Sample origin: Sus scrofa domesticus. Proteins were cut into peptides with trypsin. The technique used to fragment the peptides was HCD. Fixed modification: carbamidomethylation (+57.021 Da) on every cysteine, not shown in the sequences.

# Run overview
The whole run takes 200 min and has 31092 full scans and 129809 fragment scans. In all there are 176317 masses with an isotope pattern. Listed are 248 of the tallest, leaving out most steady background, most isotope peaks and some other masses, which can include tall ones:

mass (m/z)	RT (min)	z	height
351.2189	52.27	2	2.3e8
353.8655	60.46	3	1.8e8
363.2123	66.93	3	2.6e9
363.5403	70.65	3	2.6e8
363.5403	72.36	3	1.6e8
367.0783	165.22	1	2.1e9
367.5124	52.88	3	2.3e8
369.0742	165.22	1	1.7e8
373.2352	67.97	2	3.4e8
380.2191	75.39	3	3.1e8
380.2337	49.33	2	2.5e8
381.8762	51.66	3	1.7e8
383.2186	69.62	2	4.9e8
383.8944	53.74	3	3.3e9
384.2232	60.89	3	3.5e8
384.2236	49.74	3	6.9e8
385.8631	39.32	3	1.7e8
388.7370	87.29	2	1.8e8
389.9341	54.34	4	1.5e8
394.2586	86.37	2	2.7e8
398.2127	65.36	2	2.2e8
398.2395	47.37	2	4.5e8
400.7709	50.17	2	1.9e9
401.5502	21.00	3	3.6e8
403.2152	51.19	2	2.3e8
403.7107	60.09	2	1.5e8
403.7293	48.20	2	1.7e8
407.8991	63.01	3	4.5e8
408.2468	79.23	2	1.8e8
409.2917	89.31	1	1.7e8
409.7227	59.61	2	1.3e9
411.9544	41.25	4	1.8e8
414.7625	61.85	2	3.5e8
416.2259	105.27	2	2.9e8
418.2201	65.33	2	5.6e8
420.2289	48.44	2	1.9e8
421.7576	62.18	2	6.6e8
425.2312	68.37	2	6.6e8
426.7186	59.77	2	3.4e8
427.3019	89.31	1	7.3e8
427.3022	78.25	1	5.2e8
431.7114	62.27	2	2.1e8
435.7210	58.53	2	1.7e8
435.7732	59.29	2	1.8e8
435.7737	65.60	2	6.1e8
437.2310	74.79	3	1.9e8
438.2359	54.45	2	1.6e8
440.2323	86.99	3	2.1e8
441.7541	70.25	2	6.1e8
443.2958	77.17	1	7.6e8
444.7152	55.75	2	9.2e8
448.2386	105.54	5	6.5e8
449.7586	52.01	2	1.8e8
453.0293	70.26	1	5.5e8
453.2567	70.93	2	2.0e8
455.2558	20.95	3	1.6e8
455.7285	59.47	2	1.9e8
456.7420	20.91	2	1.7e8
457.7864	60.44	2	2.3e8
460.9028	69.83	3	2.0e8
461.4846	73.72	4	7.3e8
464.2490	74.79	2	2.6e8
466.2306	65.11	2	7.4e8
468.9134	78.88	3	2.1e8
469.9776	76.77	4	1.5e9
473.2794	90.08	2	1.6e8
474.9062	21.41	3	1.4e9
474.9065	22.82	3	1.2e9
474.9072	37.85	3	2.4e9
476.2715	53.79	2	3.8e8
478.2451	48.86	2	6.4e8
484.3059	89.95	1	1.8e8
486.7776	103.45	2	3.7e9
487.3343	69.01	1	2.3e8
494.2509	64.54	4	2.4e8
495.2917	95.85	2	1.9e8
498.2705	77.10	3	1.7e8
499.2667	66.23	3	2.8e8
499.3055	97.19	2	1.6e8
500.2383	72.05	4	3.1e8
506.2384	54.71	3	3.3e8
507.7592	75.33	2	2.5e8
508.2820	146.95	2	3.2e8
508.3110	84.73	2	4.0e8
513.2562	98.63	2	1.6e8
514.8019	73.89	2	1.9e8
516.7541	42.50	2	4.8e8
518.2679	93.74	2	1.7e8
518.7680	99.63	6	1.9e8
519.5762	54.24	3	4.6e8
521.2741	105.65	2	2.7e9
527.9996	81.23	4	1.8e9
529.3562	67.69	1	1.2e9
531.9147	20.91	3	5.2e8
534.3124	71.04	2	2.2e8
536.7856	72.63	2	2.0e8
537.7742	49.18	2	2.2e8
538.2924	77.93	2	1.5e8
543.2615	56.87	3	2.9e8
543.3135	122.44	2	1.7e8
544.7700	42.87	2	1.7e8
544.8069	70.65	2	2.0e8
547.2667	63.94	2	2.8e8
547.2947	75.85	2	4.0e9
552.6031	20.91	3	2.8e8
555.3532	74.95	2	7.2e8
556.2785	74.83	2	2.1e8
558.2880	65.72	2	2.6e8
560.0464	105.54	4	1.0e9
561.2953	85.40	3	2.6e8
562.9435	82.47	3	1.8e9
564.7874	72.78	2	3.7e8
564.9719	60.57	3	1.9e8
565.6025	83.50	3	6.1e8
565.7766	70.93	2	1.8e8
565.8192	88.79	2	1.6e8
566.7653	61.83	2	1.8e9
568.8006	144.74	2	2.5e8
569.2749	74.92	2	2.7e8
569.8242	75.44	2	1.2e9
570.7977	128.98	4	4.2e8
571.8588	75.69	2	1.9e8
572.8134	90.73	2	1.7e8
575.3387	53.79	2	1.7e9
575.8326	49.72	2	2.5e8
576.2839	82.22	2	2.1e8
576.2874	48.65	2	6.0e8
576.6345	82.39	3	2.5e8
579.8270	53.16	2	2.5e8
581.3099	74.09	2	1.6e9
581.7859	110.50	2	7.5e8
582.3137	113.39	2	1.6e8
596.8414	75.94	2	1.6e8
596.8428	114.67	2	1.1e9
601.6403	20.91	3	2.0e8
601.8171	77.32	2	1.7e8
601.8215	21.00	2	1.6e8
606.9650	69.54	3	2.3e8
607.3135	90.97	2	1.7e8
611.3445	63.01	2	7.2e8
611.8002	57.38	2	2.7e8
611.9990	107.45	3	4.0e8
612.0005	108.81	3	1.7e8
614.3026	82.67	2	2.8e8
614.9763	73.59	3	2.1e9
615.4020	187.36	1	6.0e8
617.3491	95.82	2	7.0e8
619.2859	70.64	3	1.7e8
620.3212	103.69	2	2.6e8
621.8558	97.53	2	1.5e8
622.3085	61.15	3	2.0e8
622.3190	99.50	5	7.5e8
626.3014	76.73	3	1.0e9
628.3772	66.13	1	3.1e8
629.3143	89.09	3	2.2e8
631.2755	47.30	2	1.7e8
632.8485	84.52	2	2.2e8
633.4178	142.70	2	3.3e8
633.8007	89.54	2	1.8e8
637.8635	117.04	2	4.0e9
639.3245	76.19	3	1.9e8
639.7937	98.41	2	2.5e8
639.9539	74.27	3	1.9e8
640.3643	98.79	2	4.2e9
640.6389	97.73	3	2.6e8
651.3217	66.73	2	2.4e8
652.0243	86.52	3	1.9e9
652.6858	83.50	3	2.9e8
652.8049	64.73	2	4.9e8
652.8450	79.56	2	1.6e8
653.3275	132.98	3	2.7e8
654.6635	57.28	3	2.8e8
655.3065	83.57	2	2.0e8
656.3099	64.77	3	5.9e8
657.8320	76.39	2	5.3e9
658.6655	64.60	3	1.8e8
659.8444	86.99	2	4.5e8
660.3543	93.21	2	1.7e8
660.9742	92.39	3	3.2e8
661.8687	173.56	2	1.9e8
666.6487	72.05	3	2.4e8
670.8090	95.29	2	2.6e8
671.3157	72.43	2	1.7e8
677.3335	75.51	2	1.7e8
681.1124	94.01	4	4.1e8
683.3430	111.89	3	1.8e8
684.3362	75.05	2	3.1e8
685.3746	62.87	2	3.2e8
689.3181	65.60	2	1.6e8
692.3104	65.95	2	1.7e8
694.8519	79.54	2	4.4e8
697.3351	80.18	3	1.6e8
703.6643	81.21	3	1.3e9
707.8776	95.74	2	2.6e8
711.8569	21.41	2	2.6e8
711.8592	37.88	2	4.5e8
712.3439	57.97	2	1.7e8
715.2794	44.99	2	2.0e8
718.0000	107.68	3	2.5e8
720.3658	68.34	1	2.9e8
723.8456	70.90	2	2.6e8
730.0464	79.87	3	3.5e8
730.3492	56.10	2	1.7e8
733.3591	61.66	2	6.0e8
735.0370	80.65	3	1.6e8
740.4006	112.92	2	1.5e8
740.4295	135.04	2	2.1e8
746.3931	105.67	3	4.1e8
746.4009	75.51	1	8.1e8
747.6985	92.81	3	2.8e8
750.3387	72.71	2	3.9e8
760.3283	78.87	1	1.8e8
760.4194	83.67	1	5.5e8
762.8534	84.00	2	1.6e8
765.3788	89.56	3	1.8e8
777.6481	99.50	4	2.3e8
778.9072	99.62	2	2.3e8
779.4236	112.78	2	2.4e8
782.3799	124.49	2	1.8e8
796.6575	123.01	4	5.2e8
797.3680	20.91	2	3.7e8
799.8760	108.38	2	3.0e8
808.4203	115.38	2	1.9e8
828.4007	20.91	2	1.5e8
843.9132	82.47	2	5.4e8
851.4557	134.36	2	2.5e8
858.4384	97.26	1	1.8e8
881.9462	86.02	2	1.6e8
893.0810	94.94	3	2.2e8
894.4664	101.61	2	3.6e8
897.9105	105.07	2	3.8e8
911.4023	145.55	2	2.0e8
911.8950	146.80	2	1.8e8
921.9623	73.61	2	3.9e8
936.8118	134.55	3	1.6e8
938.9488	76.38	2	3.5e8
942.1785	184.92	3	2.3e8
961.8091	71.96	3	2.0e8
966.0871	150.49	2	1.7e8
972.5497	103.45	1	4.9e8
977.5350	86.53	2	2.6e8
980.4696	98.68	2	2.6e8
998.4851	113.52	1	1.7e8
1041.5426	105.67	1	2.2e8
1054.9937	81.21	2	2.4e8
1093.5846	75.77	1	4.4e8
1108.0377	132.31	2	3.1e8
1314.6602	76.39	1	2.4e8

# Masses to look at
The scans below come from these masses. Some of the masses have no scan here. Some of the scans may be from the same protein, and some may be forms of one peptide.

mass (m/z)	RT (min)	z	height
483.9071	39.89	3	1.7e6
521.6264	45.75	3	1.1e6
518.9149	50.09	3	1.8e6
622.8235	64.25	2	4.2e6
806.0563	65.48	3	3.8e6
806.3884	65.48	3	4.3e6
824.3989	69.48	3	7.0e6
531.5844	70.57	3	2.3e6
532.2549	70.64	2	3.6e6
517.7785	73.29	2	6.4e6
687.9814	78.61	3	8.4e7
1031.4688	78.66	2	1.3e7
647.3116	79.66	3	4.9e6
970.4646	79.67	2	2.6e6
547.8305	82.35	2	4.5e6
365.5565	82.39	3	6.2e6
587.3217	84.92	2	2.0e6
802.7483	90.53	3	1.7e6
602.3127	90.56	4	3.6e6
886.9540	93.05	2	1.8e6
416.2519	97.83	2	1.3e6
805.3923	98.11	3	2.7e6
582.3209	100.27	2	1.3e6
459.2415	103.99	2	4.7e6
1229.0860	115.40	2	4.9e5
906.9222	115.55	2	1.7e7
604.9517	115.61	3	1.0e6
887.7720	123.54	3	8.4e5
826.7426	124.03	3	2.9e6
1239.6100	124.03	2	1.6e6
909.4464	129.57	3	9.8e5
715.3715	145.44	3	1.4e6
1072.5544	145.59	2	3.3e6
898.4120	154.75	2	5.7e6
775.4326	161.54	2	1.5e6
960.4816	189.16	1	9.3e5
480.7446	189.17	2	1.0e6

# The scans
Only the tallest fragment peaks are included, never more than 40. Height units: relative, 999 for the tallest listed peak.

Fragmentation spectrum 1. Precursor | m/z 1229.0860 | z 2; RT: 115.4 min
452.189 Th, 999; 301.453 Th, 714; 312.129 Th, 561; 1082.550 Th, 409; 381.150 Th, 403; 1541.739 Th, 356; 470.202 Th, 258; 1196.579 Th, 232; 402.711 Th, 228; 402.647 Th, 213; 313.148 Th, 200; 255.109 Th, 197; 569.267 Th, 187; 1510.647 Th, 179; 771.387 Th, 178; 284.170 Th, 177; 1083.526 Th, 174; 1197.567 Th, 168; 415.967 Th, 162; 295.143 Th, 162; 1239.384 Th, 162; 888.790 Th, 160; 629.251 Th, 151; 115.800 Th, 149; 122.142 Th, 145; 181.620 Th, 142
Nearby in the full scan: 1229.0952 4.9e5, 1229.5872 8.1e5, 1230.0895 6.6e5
Peptide candidates:
1. [Carbamyl]-GGPGSAVSPYPTFNPSSDVEALHK	40%
Explained peaks: y2 +HK 284.170, y10 1082.550, y11 +N 1196.579, y14 +PTF 1541.739, y14++ 771.387, b3 +[Carbamyl]-GGP 255.109, b4 +G 312.129, b6 +SA 470.202, b7 +V 569.267, b5-H2O 381.150, b6-H2O 452.189, int(PGSA) 313.148

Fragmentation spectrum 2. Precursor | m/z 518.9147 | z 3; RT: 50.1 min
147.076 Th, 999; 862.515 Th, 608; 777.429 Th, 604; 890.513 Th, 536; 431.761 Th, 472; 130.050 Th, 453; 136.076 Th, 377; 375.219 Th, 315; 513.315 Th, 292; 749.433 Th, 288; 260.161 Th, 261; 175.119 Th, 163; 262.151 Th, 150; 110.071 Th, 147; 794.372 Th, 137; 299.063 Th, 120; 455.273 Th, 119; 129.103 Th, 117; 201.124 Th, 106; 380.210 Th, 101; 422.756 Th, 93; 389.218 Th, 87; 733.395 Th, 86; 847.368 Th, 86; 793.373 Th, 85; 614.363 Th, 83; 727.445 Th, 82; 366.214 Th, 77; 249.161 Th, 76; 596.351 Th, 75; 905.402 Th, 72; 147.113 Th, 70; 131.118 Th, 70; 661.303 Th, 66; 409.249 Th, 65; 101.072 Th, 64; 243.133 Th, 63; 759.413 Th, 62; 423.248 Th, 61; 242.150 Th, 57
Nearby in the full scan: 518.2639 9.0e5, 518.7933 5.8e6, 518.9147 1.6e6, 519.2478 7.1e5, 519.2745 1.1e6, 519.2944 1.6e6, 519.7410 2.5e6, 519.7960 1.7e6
Peptide candidates:
1. ISQEHLADHFDSR	90%
Explained peaks: y1 +R 175.119, y2 +S 262.151, y5 +HFD 661.303, y7 +AD 847.368, b2 +IS 201.124, immonium Q 101.072, immonium H 110.071

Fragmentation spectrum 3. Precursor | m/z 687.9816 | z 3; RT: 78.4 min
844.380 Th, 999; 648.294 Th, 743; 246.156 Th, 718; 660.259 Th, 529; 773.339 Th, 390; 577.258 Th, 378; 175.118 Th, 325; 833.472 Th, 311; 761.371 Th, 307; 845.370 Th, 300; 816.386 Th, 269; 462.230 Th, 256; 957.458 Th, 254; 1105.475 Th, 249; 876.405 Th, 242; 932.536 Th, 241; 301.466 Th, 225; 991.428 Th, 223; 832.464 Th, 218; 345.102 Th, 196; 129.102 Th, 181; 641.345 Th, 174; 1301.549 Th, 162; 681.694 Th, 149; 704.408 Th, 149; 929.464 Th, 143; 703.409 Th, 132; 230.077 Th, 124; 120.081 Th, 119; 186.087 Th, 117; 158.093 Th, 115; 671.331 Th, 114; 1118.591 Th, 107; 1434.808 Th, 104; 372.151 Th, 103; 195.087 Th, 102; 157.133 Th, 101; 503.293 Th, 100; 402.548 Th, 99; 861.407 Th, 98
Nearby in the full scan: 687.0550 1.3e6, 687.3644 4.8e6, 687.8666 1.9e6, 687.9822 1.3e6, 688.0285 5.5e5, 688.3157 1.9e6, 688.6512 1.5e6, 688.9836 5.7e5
Peptide candidates:
1. GDRSEDLAINDDLADTDAR	99%
Explained peaks: y1 +R 175.118, y2 +A 246.156, y4 +TD 462.230, y5 +D 577.258, y6 +A 648.294, y7 +L 761.371, y8 +D 876.405, y9 +D 991.428, y10 +N 1105.475, b6 660.259, b7 +L 773.339, b8 +A 844.380, b9 +I 957.458, b12 +NDD 1301.549, y1-NH3 158.093, a8 816.386, a9 929.464, int(ND) 230.077, int(NDD) 345.102
Apparently also in the isolation window: AGGADAVQTVTGGLR (2+), giving b3 186.087, b5 372.151, y5 503.293, y7 703.409

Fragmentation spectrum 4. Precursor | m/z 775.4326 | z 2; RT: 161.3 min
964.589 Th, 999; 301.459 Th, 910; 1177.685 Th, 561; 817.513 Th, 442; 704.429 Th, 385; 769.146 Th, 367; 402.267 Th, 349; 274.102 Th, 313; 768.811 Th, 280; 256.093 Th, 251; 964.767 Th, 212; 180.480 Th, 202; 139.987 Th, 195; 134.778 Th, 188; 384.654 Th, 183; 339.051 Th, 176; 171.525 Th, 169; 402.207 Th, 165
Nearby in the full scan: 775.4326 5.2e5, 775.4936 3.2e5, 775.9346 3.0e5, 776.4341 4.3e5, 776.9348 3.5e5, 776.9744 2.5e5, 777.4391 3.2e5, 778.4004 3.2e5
Peptide candidates:
1. GTDVNVFITILTTR	90%
Explained peaks: y6 704.429, y7 +I 817.513, y8 +F 964.589, y10 +NV 1177.685, b3 +GTD 274.102, b3-H2O 256.093

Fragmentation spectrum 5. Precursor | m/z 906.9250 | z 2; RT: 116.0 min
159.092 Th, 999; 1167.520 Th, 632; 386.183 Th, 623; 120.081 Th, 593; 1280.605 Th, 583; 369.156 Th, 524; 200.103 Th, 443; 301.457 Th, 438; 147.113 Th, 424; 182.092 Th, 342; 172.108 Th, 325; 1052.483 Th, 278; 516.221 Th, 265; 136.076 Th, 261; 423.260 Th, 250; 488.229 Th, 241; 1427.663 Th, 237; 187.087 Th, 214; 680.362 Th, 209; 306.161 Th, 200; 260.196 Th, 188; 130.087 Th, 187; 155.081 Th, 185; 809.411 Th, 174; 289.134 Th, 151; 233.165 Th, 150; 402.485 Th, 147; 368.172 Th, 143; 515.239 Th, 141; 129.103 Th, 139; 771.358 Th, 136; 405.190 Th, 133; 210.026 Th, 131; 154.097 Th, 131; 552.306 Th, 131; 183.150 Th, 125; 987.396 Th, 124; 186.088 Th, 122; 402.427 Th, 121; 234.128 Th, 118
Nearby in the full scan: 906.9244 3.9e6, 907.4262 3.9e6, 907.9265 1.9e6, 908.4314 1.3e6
Peptide candidates:
1. QAWFIDNEEQEYIK	99%
Explained peaks: y1 +K 147.113, y2 +I 260.196, y3 +Y 423.260, y4 +E 552.306, y5 +Q 680.362, y6 +E 809.411, y8 +NE 1052.483, y9 +D 1167.520, y10 +I 1280.605, y11 +F 1427.663, b2 +QA 200.103, b3 +W 386.183, y1-H2O 129.103, y1-NH3 130.087, b2-H2O 182.092, b3-H2O 368.172, b3-NH3 369.156, b4-H2O 515.239, b4-NH3 516.221, a2 172.108, int(AWF) 405.190, immonium F 120.081, immonium Y 136.076, immonium W 159.092

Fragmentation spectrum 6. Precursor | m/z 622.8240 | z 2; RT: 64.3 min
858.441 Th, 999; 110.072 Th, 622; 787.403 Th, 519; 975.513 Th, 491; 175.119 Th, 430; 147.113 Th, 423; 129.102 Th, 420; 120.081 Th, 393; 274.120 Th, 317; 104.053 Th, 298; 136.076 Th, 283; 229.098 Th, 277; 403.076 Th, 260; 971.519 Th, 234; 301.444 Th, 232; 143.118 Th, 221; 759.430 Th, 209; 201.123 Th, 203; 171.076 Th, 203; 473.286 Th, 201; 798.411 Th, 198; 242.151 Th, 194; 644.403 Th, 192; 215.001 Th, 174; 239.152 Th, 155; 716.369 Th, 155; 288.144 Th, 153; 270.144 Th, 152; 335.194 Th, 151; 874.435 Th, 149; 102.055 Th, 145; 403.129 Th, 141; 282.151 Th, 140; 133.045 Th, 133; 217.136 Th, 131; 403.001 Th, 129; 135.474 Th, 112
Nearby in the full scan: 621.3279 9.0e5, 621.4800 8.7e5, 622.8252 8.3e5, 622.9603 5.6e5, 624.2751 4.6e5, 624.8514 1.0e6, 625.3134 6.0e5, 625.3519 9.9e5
Peptide candidates:
1. AAMLAAQDVAQR	98%
Explained peaks: y1 +R 175.119, y4 +VAQ 473.286, y6 +QD 716.369, y7 +A 787.403, y8 +A 858.441, y9 +L 971.519, b3 +AAM 274.120, immonium M 104.053

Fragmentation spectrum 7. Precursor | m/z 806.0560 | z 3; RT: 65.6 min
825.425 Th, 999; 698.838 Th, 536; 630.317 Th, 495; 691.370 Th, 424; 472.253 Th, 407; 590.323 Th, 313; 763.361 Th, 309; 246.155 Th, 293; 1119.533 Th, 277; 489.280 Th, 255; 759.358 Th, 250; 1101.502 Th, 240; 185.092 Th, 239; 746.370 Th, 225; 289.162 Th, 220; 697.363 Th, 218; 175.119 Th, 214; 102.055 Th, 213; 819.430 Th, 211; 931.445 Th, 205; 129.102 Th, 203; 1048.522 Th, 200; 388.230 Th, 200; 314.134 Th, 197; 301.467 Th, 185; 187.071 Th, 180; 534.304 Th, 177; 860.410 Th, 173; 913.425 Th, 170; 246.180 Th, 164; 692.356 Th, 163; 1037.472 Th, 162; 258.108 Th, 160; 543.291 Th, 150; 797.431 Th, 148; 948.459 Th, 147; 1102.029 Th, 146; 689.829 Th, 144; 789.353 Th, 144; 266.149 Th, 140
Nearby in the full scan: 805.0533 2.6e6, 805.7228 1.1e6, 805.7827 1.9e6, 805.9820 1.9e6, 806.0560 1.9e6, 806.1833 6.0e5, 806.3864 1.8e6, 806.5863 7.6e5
Peptide candidates:
1. YRITYQPSTGEGNEQTTTVGGR at M+1	99%
Explained peaks: y1 +R 175.119, y3 +GG 289.162, y4 +V 388.230, y5 +T 489.280, y6 +T 590.323, y7 +T 691.370, y8 +Q 819.430, y9 +E 948.459, y11 +GN 1119.533, b4 534.304, b5 +Y 697.363, b6 +Q 825.425, b16++ 913.425, y5-NH3 472.253, y9-NH3 931.445, a6 797.431, int(PS) 185.092, int(GE) 187.071, int(EQ) 258.108, immonium E 102.055

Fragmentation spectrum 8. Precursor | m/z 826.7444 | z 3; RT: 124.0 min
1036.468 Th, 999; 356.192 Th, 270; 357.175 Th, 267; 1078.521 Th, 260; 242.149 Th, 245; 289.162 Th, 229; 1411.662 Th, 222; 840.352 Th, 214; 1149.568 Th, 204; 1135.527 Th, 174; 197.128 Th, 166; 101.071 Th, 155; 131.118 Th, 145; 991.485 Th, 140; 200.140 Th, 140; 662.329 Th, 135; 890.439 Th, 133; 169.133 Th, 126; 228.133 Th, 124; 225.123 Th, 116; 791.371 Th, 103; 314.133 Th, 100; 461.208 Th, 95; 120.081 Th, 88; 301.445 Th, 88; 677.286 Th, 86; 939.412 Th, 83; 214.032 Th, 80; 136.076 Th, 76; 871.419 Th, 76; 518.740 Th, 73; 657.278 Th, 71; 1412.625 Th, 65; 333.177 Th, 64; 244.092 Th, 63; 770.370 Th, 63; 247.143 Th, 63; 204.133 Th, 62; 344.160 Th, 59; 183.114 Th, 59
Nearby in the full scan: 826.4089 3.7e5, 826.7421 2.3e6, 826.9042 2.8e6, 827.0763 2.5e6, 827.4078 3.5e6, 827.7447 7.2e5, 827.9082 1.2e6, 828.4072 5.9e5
Peptide candidates:
1. NLQPDTPYTITVVPVYSEGDGGR	90%
Explained peaks: y3 +GGR 289.162, y5 +GD 461.208, y7 +SE 677.286, y8 +Y 840.352, y9 +V 939.412, y10 +P 1036.468, y10++ 518.740, y11 +V 1135.527, b2 +NL 228.133, b3 +Q 356.192, a2 200.140, int(VP-CO) 169.133, int(VP) 197.128, int(LQ) 242.149, int(PDT) 314.133, immonium Q 101.071, immonium Y 136.076

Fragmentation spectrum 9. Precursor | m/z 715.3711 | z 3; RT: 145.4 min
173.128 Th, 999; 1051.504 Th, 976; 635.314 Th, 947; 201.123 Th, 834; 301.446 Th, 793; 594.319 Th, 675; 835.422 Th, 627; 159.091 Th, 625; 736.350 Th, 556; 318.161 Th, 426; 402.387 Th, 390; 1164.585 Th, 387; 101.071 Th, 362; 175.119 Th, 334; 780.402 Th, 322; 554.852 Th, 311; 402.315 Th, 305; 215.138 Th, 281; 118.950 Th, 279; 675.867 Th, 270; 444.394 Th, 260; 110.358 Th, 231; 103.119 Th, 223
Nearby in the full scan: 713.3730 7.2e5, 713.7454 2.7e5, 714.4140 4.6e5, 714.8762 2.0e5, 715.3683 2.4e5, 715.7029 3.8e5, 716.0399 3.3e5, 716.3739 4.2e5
Peptide candidates:
1. TVPAPTNLWISEVTPESFR	90%
Explained peaks: y1 +R 175.119, y5 635.314, y5++ 318.161, y7 +VT 835.422, y9 +SE 1051.504, y10 +I 1164.585, b2 +TV 201.123, y13-H2O++ 780.402, a2 173.128, int(PAPTNL) 594.319, immonium W 159.091

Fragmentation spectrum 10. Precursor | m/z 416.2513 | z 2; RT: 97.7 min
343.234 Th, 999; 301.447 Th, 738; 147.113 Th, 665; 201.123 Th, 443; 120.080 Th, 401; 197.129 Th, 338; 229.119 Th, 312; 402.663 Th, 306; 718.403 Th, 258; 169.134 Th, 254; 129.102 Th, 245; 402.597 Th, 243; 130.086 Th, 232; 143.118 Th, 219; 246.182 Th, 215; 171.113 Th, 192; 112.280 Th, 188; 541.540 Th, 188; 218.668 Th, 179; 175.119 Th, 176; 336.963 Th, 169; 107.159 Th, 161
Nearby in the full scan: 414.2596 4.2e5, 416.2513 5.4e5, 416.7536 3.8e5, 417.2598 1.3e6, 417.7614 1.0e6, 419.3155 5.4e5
Peptide candidates:
1. LDIFPVK	90%
Explained peaks: y1 +K 147.113, y2 +V 246.182, y3 +P 343.234, b2 +LD 229.119, y1-H2O 129.102, y1-NH3 130.086, a2 201.123, int(PV-CO) 169.134, int(PV) 197.129, immonium F 120.080

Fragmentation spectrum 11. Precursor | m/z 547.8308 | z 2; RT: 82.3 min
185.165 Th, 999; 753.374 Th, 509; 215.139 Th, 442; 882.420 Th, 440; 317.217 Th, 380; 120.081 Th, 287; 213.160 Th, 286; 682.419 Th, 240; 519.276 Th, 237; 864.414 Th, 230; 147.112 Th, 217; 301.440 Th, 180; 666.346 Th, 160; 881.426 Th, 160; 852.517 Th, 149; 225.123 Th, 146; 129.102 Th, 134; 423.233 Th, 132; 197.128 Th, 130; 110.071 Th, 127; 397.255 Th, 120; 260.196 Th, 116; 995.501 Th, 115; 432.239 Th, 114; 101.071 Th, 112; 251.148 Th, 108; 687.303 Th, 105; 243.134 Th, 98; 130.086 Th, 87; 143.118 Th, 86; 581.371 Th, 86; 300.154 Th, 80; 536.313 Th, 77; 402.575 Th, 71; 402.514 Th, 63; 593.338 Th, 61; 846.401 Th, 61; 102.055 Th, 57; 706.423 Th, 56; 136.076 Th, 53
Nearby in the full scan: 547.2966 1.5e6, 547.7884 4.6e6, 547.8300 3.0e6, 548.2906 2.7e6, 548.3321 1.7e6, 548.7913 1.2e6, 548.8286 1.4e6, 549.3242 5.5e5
Peptide candidates:
1. ELGITALHIK	99%
Explained peaks: y1 +K 147.112, y2 +I 260.196, y3 +H 397.255, y5 +AL 581.371, y6 +T 682.419, y8 +GI 852.517, b2 +EL 243.134, b3 +G 300.154, y1-H2O 129.102, y1-NH3 130.086, b2-H2O 225.123, a1 102.055, a2 215.139, int(TALH) 423.233, immonium H 110.071

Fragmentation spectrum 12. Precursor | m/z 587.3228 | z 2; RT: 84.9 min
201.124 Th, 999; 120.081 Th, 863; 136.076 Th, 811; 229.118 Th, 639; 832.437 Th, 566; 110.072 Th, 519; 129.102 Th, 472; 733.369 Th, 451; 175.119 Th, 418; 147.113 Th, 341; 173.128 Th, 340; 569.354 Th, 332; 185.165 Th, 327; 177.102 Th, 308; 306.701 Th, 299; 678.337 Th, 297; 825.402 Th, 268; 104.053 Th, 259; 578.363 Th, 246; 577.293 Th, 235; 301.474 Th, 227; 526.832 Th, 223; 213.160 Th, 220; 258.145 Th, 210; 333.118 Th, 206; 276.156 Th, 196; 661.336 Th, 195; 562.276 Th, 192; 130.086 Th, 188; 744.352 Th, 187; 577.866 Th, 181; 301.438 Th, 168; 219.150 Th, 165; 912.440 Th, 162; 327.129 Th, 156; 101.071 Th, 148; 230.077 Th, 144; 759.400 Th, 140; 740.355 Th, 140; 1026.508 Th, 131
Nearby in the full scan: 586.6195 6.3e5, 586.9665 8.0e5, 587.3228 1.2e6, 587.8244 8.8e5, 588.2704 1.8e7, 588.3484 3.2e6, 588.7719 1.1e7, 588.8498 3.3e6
Peptide candidates:
1. DLLVDQTIEK	50%
2. DLIVDQTIEK	50%
Explained peaks (top candidate): y1 +K 147.113, y2 +E 276.156, y6 733.369, y7 +V 832.437, b2 +DL 229.118, y1-H2O 129.102, y1-NH3 130.086, y2-H2O 258.145, a2 201.124, immonium Q 101.071

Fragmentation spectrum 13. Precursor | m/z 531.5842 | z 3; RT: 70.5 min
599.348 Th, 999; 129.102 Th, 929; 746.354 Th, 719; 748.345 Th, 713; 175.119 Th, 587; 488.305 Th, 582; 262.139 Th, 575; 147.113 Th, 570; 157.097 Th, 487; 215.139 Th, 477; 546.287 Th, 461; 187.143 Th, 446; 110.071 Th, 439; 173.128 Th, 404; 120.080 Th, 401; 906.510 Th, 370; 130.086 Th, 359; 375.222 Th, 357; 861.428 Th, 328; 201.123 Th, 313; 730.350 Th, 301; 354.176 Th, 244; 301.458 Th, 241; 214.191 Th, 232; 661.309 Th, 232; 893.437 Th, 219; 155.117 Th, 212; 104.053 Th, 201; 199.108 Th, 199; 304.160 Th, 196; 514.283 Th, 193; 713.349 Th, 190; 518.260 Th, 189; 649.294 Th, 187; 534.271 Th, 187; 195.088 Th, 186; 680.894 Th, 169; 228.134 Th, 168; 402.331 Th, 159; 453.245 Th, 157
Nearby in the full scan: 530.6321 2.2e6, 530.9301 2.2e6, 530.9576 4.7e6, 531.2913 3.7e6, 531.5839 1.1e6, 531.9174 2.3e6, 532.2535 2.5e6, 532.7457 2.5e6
Peptide candidates:
1. TPEEDFKEVEVDR	60%
Explained peaks: y1 +R 175.119, y4 +EVD 518.260, y6 +EV 746.354, b2 +TP 199.108, immonium F 120.080

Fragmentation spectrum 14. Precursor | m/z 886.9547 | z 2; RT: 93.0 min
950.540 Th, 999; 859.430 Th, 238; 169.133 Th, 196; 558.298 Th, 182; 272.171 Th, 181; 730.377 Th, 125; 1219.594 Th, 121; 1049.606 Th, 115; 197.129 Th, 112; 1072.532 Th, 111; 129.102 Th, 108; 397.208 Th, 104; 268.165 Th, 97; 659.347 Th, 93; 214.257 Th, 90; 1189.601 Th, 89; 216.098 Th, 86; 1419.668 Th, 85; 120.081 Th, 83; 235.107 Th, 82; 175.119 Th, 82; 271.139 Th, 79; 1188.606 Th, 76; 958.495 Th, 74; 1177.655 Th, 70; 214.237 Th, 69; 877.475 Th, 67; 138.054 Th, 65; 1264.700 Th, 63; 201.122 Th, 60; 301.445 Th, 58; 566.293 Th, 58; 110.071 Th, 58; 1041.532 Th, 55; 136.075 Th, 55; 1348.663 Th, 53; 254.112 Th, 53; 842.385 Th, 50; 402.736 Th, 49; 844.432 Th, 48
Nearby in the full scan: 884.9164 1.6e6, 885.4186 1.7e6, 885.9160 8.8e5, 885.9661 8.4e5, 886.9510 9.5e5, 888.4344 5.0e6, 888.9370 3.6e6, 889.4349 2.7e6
Peptide candidates:
1. SFDSASQVPSPAAAAIPR at M+1	90%
Explained peaks: y1 +R 175.119, y2 +P 272.171, y10 950.540, y11 +V 1049.606, y13 +SQ 1264.700, b2 +SF 235.107, immonium F 120.081

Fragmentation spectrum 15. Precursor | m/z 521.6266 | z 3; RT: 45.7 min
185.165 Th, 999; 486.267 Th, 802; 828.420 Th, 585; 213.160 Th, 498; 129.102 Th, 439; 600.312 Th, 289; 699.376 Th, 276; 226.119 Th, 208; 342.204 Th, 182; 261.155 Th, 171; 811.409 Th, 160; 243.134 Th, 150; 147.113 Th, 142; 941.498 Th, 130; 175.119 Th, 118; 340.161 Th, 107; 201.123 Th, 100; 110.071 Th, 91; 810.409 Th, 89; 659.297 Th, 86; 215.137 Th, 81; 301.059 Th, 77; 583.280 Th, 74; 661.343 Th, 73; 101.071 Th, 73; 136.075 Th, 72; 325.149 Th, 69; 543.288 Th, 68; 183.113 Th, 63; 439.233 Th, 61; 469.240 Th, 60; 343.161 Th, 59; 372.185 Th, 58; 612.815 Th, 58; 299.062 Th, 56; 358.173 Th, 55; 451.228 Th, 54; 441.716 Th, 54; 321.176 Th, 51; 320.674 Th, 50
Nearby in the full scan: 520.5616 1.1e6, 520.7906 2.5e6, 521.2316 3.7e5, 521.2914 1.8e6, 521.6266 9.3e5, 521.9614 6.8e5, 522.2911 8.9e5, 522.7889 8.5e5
Peptide candidates:
1. KLPSAGQGAHDVALAK	60%
Explained peaks: y1 +K 147.113, y13++ 612.815, y14++ +P 661.343, y1-H2O 129.102, y2-NH3 201.123, immonium Q 101.071, immonium H 110.071
Apparently also in the isolation window: VLEVNPQNK (2+), giving b2 213.160, y2 261.155, b3 342.204, y4 486.267, y5 600.312, y6 699.376, y7 828.420

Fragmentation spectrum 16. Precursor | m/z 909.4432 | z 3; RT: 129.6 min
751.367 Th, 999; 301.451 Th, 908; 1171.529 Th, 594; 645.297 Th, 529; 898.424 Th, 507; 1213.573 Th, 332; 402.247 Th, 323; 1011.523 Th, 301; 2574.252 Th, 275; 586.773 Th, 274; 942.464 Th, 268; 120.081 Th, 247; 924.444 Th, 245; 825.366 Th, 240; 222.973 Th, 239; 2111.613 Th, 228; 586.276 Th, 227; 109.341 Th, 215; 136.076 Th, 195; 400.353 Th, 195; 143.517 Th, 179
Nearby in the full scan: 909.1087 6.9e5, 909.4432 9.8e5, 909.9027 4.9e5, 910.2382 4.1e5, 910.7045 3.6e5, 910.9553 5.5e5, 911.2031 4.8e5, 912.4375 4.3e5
Peptide candidates:
1. EMRVEPTVNDVQLSDLFPNTEYK at M+2	85%
Explained peaks: y6 751.367, y7 +F 898.424, y8 +L 1011.523, y10 +SD 1213.573, b5 645.297, b8 +PTV 942.464, b10 +ND 1171.529, b10++ 586.276, b8-H2O 924.444, immonium F 120.081, immonium Y 136.076, b10++ M+1 586.773

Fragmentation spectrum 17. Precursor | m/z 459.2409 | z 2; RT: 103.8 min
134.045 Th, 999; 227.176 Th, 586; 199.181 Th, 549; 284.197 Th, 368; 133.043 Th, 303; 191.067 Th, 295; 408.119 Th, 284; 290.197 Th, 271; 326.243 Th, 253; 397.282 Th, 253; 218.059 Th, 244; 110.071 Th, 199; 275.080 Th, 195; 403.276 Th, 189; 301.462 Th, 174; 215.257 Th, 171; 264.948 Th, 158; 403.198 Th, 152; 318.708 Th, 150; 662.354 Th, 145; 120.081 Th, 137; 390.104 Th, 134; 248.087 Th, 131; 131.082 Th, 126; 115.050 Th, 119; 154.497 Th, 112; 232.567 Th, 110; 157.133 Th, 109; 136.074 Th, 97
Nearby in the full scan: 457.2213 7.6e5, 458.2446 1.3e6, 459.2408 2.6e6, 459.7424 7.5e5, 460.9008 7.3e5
Peptide candidates:
1. ILVALCGGD	99%
Explained peaks: y1 +D 134.045, y2 +G 191.067, y3 +G 248.087, y4 +C 408.119, b2 +IL 227.176, b3 +V 326.243, b4 +A 397.282, a2 199.181, int(GG) 115.050, int(CG) 218.059, int(CGG) 275.080, int(LVA) 284.197, immonium C(cam) 133.043

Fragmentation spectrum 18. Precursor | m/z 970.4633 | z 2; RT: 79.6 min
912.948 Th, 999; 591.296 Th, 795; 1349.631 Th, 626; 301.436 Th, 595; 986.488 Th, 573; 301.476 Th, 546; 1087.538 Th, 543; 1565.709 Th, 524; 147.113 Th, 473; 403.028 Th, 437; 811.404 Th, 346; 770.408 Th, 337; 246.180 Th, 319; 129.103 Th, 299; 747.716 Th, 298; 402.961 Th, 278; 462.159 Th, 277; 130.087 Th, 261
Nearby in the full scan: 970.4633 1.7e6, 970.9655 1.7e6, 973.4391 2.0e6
Peptide candidates:
1. DTRGEVQTVTFDTDEVK	90%
Explained peaks: y1 +K 147.113, y2 +V 246.180, y5 +TDE 591.296, y16++ 912.948, b9 986.488, b10 +T 1087.538, b12 +FD 1349.631, b14 +TD 1565.709, y1-H2O 129.103, y1-NH3 130.087

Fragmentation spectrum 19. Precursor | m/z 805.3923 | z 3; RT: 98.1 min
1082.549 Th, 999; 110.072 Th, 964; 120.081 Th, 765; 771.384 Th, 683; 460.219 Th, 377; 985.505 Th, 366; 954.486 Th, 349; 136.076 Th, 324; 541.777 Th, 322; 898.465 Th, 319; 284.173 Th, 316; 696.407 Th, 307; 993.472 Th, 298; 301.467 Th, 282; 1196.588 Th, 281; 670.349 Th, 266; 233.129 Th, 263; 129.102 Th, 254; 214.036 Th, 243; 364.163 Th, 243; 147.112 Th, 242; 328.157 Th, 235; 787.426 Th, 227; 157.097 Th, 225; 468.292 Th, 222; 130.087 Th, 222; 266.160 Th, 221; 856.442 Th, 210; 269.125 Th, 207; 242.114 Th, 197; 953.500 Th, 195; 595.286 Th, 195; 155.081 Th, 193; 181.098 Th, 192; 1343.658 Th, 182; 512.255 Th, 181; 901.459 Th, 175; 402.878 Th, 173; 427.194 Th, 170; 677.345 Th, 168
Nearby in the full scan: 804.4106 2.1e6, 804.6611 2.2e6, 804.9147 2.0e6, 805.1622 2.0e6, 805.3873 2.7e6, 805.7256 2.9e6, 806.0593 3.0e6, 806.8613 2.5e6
Peptide candidates:
1. GGPGSAVSPYPTFNPSSDVEALHK	99%
Explained peaks: y1 +K 147.112, y2 +H 284.173, y4 +AL 468.292, y6 +VE 696.407, y8 +SD 898.465, y9 +S 985.505, y10 +P 1082.549, y10++ 541.777, y11 +N 1196.588, y12 +F 1343.658, y14++ +PT 771.384, b4 269.125, b6 +SA 427.194, y1-H2O 129.102, y1-NH3 130.087, y2-H2O 266.160, b8-H2O 595.286, int(GP) 155.081, int(PGS) 242.114, int(PTFN) 460.219, immonium H 110.072, immonium F 120.081, immonium Y 136.076

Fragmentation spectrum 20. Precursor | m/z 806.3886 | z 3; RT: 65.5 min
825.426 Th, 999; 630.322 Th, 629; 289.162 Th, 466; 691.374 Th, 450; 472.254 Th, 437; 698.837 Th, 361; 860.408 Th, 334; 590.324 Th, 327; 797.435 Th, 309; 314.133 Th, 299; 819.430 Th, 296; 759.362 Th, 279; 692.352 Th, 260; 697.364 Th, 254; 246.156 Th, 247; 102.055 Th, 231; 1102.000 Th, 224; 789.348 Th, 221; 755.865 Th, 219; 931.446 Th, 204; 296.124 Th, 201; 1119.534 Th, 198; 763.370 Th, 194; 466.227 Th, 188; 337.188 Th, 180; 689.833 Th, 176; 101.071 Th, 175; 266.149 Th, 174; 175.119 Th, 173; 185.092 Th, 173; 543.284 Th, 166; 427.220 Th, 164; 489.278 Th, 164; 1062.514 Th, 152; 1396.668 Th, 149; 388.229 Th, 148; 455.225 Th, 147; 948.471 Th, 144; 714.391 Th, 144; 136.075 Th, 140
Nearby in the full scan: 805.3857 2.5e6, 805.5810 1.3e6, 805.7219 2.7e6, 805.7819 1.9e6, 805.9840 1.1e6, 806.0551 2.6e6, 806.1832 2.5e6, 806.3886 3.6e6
Peptide candidates:
1. YRITYQPSTGEGNEQTTTVGGR at M+2	99%
Explained peaks: y1 +R 175.119, y3 +GG 289.162, y4 +V 388.229, y5 +T 489.278, y6 +T 590.324, y7 +T 691.374, y8 +Q 819.430, y9 +E 948.471, y10 +N 1062.514, y11 +G 1119.534, b5 697.364, b6 +Q 825.426, y5-NH3 472.254, y7-H2O++ 337.188, y9-NH3 931.446, y9-NH3++ 466.227, int(PS) 185.092, immonium Q 101.071, immonium E 102.055, immonium Y 136.075

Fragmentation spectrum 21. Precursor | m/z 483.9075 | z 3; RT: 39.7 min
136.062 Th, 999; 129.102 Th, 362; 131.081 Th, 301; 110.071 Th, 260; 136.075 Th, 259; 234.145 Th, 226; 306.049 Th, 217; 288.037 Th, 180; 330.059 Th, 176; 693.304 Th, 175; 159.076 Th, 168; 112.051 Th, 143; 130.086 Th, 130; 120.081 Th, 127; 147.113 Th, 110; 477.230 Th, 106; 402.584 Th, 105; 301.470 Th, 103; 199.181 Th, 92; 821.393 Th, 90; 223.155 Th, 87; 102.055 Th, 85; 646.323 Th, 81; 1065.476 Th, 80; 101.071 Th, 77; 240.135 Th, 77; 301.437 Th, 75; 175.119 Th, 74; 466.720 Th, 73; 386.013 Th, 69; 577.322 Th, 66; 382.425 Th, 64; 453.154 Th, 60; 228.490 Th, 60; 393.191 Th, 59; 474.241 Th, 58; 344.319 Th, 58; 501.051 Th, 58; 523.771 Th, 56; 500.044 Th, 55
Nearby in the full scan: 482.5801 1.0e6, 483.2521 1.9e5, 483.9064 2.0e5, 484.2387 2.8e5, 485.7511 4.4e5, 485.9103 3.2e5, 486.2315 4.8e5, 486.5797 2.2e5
Peptide candidates:
1. SALLDEKTDQDSK	99%
Explained peaks: y1 +K 147.113, y2 +S 234.145, y4 +QD 477.230, y6 +TD 693.304, y7 +K 821.393, y9 +DE 1065.476, y11++ +LL 646.323, b2 +SA 159.076, y1-H2O 129.102, y1-NH3 130.086, y8-H2O++ 466.720, a2 131.081, immonium Q 101.071, immonium E 102.055

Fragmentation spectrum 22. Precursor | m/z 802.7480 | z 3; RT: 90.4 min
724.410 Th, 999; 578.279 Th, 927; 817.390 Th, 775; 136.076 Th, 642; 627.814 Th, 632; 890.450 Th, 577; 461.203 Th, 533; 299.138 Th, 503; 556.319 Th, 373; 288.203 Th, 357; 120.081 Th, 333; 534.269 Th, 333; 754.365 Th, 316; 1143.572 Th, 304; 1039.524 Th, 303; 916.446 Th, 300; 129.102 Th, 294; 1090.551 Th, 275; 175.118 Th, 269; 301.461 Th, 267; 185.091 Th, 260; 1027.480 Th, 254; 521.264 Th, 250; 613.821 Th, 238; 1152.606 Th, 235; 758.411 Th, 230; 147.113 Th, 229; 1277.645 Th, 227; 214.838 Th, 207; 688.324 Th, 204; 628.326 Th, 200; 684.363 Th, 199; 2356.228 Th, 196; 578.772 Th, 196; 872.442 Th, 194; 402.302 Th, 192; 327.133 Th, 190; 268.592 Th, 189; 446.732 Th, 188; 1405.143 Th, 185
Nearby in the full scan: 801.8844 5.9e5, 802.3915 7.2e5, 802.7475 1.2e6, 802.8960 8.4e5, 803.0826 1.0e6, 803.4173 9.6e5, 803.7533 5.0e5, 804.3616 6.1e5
Peptide candidates:
1. LRDVTHSTMNVLWEPAPGQVR	90%
Explained peaks: y1 +R 175.118, y5 556.319, y7 +PA 724.410, y9 +WE 1039.524, y10 +L 1152.606, b9++ 521.264, b10++ +N 578.279, b11++ +V 627.814, b12++ +L 684.363, b15++ +WEP 890.450, b8-H2O++ 446.732
Apparently also in the isolation window: SPFEVQVGPEAGMQK (2+), giving y1 147.113, b2 185.091, b4 461.203, y5 534.269, b6 688.324, y8 817.390, y11 1143.572

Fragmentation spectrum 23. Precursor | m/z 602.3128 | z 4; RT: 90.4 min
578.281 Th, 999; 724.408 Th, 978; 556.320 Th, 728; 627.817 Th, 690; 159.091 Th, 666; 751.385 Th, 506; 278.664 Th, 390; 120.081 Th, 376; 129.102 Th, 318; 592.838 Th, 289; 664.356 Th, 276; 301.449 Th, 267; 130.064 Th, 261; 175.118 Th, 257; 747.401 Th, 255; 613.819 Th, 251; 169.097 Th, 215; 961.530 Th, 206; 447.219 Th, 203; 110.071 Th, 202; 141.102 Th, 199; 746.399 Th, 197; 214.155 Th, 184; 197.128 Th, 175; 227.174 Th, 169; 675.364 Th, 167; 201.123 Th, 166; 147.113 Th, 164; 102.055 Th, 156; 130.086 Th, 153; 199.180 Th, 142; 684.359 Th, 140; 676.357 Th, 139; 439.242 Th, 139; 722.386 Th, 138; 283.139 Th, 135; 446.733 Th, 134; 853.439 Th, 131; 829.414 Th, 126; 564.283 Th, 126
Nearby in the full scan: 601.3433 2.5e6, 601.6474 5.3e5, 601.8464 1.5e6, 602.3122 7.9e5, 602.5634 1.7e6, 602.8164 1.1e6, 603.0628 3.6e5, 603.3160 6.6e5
Same neutral mass as scan 22, at another charge and at about the same time. The peaks in common include that scan's b10++, b11++, b12++, y1, y5 and y7.
Peptide candidates:
1. LRDVTHSTMNVLWEPAPGQVR	90%
Explained peaks: y1 +R 175.118, y5 556.320, y5++ 278.664, y7 +PA 724.408, y8 +E 853.439, b6 722.386, b10++ 578.281, b11++ +V 627.817, b12++ +L 684.359, b8-H2O++ 446.733, b8-NH3++ 447.219, b12-H2O++ 675.364, int(PA-CO) 141.102, int(PA) 169.097, int(VT) 201.123, int(PGQ) 283.139, immonium E 102.055, immonium H 110.071, immonium W 159.091

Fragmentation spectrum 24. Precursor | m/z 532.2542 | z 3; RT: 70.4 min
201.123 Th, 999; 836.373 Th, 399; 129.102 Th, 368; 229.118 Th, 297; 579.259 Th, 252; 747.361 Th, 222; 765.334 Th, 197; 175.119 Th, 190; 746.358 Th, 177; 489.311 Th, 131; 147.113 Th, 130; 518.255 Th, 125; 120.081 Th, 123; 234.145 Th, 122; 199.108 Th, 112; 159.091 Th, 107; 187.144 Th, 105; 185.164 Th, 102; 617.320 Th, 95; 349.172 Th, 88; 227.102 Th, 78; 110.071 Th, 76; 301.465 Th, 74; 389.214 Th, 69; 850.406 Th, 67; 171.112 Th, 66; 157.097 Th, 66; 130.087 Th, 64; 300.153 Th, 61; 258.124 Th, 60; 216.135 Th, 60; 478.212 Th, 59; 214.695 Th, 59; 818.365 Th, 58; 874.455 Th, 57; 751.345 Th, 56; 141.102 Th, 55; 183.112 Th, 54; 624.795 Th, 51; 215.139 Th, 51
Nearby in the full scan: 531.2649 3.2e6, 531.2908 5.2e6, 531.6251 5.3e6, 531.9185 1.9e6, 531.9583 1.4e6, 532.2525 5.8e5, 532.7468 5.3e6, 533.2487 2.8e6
Peptide candidates:
1. TPEEDFKEVEVDR at M+2	99%
Explained peaks: y1 +R 175.119, y3 +VD 389.214, y4 +E 518.255, y5 +V 617.320, y6 +E 746.358, y7 +K 874.455, b2 +TP 199.108, y10-NH3++ 624.795, a2 171.112, a3 300.153, immonium F 120.081, y6 M+1 747.361

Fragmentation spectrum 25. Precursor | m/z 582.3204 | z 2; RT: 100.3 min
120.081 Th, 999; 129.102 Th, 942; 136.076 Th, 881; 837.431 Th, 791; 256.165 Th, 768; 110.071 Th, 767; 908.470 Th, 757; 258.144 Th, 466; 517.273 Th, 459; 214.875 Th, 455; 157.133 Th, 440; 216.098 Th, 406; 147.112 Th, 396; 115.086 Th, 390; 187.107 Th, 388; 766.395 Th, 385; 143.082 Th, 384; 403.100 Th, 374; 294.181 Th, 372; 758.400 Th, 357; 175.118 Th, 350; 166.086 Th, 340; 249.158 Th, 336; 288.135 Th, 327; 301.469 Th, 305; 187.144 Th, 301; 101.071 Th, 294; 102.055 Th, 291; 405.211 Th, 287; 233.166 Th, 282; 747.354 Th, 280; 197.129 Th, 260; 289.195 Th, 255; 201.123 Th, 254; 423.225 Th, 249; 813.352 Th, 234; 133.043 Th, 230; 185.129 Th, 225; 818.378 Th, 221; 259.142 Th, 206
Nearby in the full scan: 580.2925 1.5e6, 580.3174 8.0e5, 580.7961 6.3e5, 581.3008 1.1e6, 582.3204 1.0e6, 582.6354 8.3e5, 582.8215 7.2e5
Peptide candidates:
1. AALAATLEEFK	99%
Explained peaks: y1 +K 147.112, y2 +F 294.181, y3 +E 423.225, y6 +TLE 766.395, y7 +A 837.431, y8 +A 908.470, b2 +AA 143.082, b3 +L 256.165, y1-H2O 129.102, y3-H2O 405.211, a2 115.086, immonium E 102.055, immonium F 120.081

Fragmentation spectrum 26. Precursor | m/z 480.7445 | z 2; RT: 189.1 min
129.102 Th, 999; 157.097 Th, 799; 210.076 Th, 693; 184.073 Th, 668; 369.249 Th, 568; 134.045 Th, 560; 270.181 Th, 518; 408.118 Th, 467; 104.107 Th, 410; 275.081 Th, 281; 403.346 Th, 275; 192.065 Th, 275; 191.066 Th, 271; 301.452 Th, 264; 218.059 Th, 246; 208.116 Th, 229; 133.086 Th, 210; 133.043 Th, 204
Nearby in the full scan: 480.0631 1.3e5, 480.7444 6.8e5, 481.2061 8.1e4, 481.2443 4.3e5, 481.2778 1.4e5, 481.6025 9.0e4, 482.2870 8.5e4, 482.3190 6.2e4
Relative to scan 17, this peptide measures about 43.01 Da heavier. The peaks in common include that scan's y1, y2 and y4. Moved by the same mass: that scan's b2 to 270.181, b3 to 369.249.
Peptide candidates:
1. [Carbamyl]-ILVALCGGD	85%
Explained peaks: y1 +D 134.045, y2 +G 191.066, y4 +CG 408.118, b1 +[Carbamyl]-I 157.097, b2 +L 270.181, b3 +V 369.249, a1 129.102, int(CG) 218.059, int(CGG) 275.081, immonium C(cam) 133.043

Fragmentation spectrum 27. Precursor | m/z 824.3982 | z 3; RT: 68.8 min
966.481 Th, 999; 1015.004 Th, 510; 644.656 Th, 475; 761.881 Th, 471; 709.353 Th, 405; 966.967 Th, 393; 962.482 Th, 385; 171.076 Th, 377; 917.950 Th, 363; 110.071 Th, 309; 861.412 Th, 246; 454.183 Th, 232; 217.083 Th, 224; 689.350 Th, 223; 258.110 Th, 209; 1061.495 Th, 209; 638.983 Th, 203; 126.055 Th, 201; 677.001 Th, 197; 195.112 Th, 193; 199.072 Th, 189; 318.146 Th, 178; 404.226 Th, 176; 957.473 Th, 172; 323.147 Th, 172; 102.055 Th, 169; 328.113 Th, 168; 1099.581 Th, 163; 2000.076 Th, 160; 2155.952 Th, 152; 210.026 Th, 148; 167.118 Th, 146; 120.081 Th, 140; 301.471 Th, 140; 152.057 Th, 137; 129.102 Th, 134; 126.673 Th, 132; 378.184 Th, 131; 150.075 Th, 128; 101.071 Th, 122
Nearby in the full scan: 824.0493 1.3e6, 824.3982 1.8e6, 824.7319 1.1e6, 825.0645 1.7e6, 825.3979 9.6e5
Peptide candidates:
1. [Acetyl]-SSEPPPPSQPPTHQSSVGLDTQR	90%
Explained peaks: y3 +TQR 404.226, y6 +GLD 689.350, y9 +SSV 962.482, y14++ 761.881, y17++ +PSQ 917.950, y18++ +P 966.481, y19++ +P 1015.004, y20+++ +P 709.353, b2 +[Acetyl]-SS 217.083, y18-H2O++ 957.473, b2-H2O 199.072, b3-H2O 328.113, a1 102.055, int(PP-CO) 167.118, int(PP) 195.112, immonium Q 101.071, immonium H 110.071

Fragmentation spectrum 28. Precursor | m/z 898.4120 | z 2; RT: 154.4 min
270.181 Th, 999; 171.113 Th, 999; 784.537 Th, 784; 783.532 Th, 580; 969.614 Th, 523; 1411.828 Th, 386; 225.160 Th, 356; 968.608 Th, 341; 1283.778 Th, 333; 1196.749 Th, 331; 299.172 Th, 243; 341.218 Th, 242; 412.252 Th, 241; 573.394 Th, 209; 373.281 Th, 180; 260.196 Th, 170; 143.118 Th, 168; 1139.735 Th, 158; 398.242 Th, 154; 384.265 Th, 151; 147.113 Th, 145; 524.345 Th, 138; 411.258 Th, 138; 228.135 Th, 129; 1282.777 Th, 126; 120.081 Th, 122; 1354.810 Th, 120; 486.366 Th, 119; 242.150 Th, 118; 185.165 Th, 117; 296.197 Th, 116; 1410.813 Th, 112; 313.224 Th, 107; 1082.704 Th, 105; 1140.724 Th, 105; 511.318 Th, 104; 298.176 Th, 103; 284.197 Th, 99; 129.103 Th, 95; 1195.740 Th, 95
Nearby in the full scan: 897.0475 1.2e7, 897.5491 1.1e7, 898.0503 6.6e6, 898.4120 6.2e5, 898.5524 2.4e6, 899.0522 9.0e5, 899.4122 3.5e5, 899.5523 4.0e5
Peptide candidates:
1. [Gln->pyro-Glu]-QAWFIDNEEQEYIK	60%
Explained peaks: y1 +K 147.113, y2 +I 260.196, y1-H2O 129.103, immonium F 120.081
Apparently also in the isolation window: VAVLGASGGIGQPLSLLLK (2+), giving b2 171.113, b3 270.181, y3 373.281, y4 486.366, y5 573.394, y7 783.532, y9 968.608, y12 1195.740, y13 1282.777

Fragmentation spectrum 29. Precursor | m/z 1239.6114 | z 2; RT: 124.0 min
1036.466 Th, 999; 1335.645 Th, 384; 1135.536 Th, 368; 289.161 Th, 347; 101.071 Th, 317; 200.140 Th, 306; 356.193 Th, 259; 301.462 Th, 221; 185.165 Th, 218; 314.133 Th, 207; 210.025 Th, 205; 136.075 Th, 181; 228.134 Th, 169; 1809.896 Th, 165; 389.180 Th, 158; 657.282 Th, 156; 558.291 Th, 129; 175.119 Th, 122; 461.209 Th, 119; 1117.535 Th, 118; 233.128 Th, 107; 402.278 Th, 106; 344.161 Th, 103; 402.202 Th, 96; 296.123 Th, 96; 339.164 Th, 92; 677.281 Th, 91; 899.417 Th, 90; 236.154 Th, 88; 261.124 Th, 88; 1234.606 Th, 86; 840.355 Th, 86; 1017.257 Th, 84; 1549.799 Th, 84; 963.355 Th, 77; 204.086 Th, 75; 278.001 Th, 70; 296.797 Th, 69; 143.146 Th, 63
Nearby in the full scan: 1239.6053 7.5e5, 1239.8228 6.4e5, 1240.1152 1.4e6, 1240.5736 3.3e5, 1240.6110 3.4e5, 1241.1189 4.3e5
The same neutral mass as scan 8, at another charge and at about the same time. Recurring here: that scan's b2, b3, y3, y5, y7, y8, y10 and y11.
Peptide candidates:
1. NLQPDTPYTITVVPVYSEGDGGR	99%
Explained peaks: y1 +R 175.119, y3 +GG 289.161, y5 +GD 461.209, y7 +SE 677.281, y8 +Y 840.355, y10 +PV 1036.466, y11 +V 1135.536, y12 +V 1234.606, y13 +T 1335.645, y15 +TI 1549.799, y17 +PY 1809.896, b2 +NL 228.134, b3 +Q 356.193, y11-H2O 1117.535, b3-NH3 339.164, a2 200.140, int(PY-CO) 233.128, int(PY) 261.124, int(PDT-H2O) 296.123, int(PDT) 314.133, immonium Q 101.071, immonium Y 136.075

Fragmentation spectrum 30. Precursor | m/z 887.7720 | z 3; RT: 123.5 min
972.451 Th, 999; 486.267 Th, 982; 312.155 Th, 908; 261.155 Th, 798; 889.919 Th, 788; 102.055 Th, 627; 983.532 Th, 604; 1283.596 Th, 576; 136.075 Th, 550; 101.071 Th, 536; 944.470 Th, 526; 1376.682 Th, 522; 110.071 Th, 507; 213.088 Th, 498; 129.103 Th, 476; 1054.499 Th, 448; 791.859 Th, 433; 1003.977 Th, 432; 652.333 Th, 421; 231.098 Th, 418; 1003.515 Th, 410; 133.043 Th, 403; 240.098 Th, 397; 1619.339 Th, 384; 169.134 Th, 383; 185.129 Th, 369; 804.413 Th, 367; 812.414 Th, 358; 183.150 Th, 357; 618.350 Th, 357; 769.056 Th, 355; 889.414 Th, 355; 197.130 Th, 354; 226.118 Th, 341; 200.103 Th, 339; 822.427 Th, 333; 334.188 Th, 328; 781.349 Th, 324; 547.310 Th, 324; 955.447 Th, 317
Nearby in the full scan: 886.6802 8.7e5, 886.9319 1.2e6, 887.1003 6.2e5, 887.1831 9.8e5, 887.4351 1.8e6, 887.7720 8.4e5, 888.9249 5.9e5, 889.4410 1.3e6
Peptide candidates:
1. RTEVPAGTCPVDPFEAQWAALESK at M+2	90%
Explained peaks: y5 547.310, y6 +A 618.350, y7 +W 804.413, y9 +AQ 1003.515, y12 +PFE 1376.682, b4 486.267, b8 812.414, b9 +C 972.451, b12 +PVD 1283.596, y1-H2O 129.103, b9-NH3 955.447, int(PAG) 226.118, int(PVD) 312.155, immonium Q 101.071, immonium E 102.055, immonium C(cam) 133.043

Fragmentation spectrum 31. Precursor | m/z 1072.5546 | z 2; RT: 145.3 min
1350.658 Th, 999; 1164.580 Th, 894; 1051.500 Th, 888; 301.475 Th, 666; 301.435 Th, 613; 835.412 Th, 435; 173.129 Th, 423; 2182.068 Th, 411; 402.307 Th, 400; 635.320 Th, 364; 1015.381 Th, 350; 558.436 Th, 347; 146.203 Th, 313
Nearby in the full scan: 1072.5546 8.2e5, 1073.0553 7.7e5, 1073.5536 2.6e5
The same neutral mass as scan 9, at another charge and at about the same time. Recurring here: that scan's y5, y9 and y10.
Peptide candidates:
1. TVPAPTNLWISEVTPESFR	60%
Explained peaks: y5 635.320, y9 1051.500, y10 +I 1164.580, y11 +W 1350.658, a2 173.129

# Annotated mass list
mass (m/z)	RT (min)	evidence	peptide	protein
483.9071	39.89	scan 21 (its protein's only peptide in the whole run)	SALLDEKTDQDSK	GLRX5 (rests on one peptide)
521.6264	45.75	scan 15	KLPSAGQGAHDVALAK (uncertain)	SPECC1L, if the peptide is right
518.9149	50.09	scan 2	ISQEHLADHFDSR	PLCG1
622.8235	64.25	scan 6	AAMLAAQDVAQR	RPS14
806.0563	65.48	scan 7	YRITYQPSTGEGNEQTTTVGGR at M+1	COL12A1
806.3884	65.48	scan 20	YRITYQPSTGEGNEQTTTVGGR at M+2	COL12A1
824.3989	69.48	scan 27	[Acetyl]-SSEPPPPSQPPTHQSSVGLDTQR	CARHSP1
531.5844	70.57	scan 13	TPEEDFKEVEVDR (uncertain)	COL12A1, if the peptide is right
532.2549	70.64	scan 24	TPEEDFKEVEVDR at M+2	COL12A1
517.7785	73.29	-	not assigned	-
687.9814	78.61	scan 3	GDRSEDLAINDDLADTDAR	ANXA1
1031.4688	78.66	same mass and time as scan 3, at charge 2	GDRSEDLAINDDLADTDAR	ANXA1
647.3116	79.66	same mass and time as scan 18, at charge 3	DTRGEVQTVTFDTDEVK	COL12A1
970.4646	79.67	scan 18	DTRGEVQTVTFDTDEVK	COL12A1
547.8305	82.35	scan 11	ELGITALHIK	RPS14
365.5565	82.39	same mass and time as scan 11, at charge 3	ELGITALHIK	RPS14
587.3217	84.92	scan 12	DLLVDQTIEK (I or L uncertain)	Protein numb homolog isoform 3 (A0A4X1TRB4)
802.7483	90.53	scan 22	LRDVTHSTMNVLWEPAPGQVR	COL12A1
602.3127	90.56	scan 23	LRDVTHSTMNVLWEPAPGQVR	COL12A1
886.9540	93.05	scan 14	SFDSASQVPSPAAAAIPR at M+1	SPECC1L
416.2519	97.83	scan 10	LDIFPVK	PLCG1
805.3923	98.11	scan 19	GGPGSAVSPYPTFNPSSDVEALHK	a variant or close relative of ANXA1
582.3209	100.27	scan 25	AALAATLEEFK	SPECC1L
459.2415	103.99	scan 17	ILVALCGGD	ANXA1
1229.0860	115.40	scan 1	[Carbamyl]-GGPGSAVSPYPTFNPSSDVEALHK (only a guess)	a variant or close relative of ANXA1, if the peptide is right
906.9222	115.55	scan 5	QAWFIDNEEQEYIK	ANXA1
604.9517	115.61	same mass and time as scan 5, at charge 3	QAWFIDNEEQEYIK	ANXA1
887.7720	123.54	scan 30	RTEVPAGTCPVDPFEAQWAALESK at M+2	Protein numb homolog isoform 3 (A0A4X1TRB4)
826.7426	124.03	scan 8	NLQPDTPYTITVVPVYSEGDGGR	COL12A1
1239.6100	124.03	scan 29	NLQPDTPYTITVVPVYSEGDGGR	COL12A1
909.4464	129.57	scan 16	EMRVEPTVNDVQLSDLFPNTEYK at M+2	COL12A1
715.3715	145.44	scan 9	TVPAPTNLWISEVTPESFR	COL12A1
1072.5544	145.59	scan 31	TVPAPTNLWISEVTPESFR (uncertain)	COL12A1, if the peptide is right
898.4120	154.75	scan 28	[Gln->pyro-Glu]-QAWFIDNEEQEYIK (uncertain)	ANXA1, if the peptide is right
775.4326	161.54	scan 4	GTDVNVFITILTTR	a variant or close relative of ANXA1
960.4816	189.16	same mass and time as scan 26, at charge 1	[Carbamyl]-ILVALCGGD	ANXA1
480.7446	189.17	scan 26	[Carbamyl]-ILVALCGGD	ANXA1

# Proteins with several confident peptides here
- Scans 2 and 10: 2 peptides of Phosphoinositide phospholipase C (PLCG1, A0A8D1WG82). These scans cover residues 1350-1356 and 1403-1415 of its 1431 residues.
- Scans 3, 4, 5, 17, 19 and 26: 5 peptides of Annexin A1 (ANXA1, P19619) or of its close relatives. Scans 1 and 28 may belong here too.
- Scans 6 and 11: 2 peptides of Small ribosomal subunit protein uS11 (RPS14, A0A287BHE7). These scans cover residues 73-84 and 87-96 of its 151 residues.
- Scans 7, 8, 9, 16, 18, 20, 22, 23, 24 and 29: 7 peptides of Collagen alpha-1(XII) chain (COL12A1, A0A8D1ZH14). These scans cover residues 1521-1543, 1575-1595, 1603-1615, 1655-1673, 1786-1807, 1904-1926 and 2627-2643 of its 3065 residues. Scans 13 and 31 may belong here too.
- Scans 12 and 30: 2 peptides of Protein numb homolog isoform 3 (A0A4X1TRB4). These scans cover residues 93-102 and 594-617 of its 642 residues.
- Scans 14 and 25: 2 peptides of Cytospin-A (SPECC1L, A0A8D1QGC9). These scans cover residues 557-567 and 848-865 of its 1118 residues. Scan 15 may belong here too.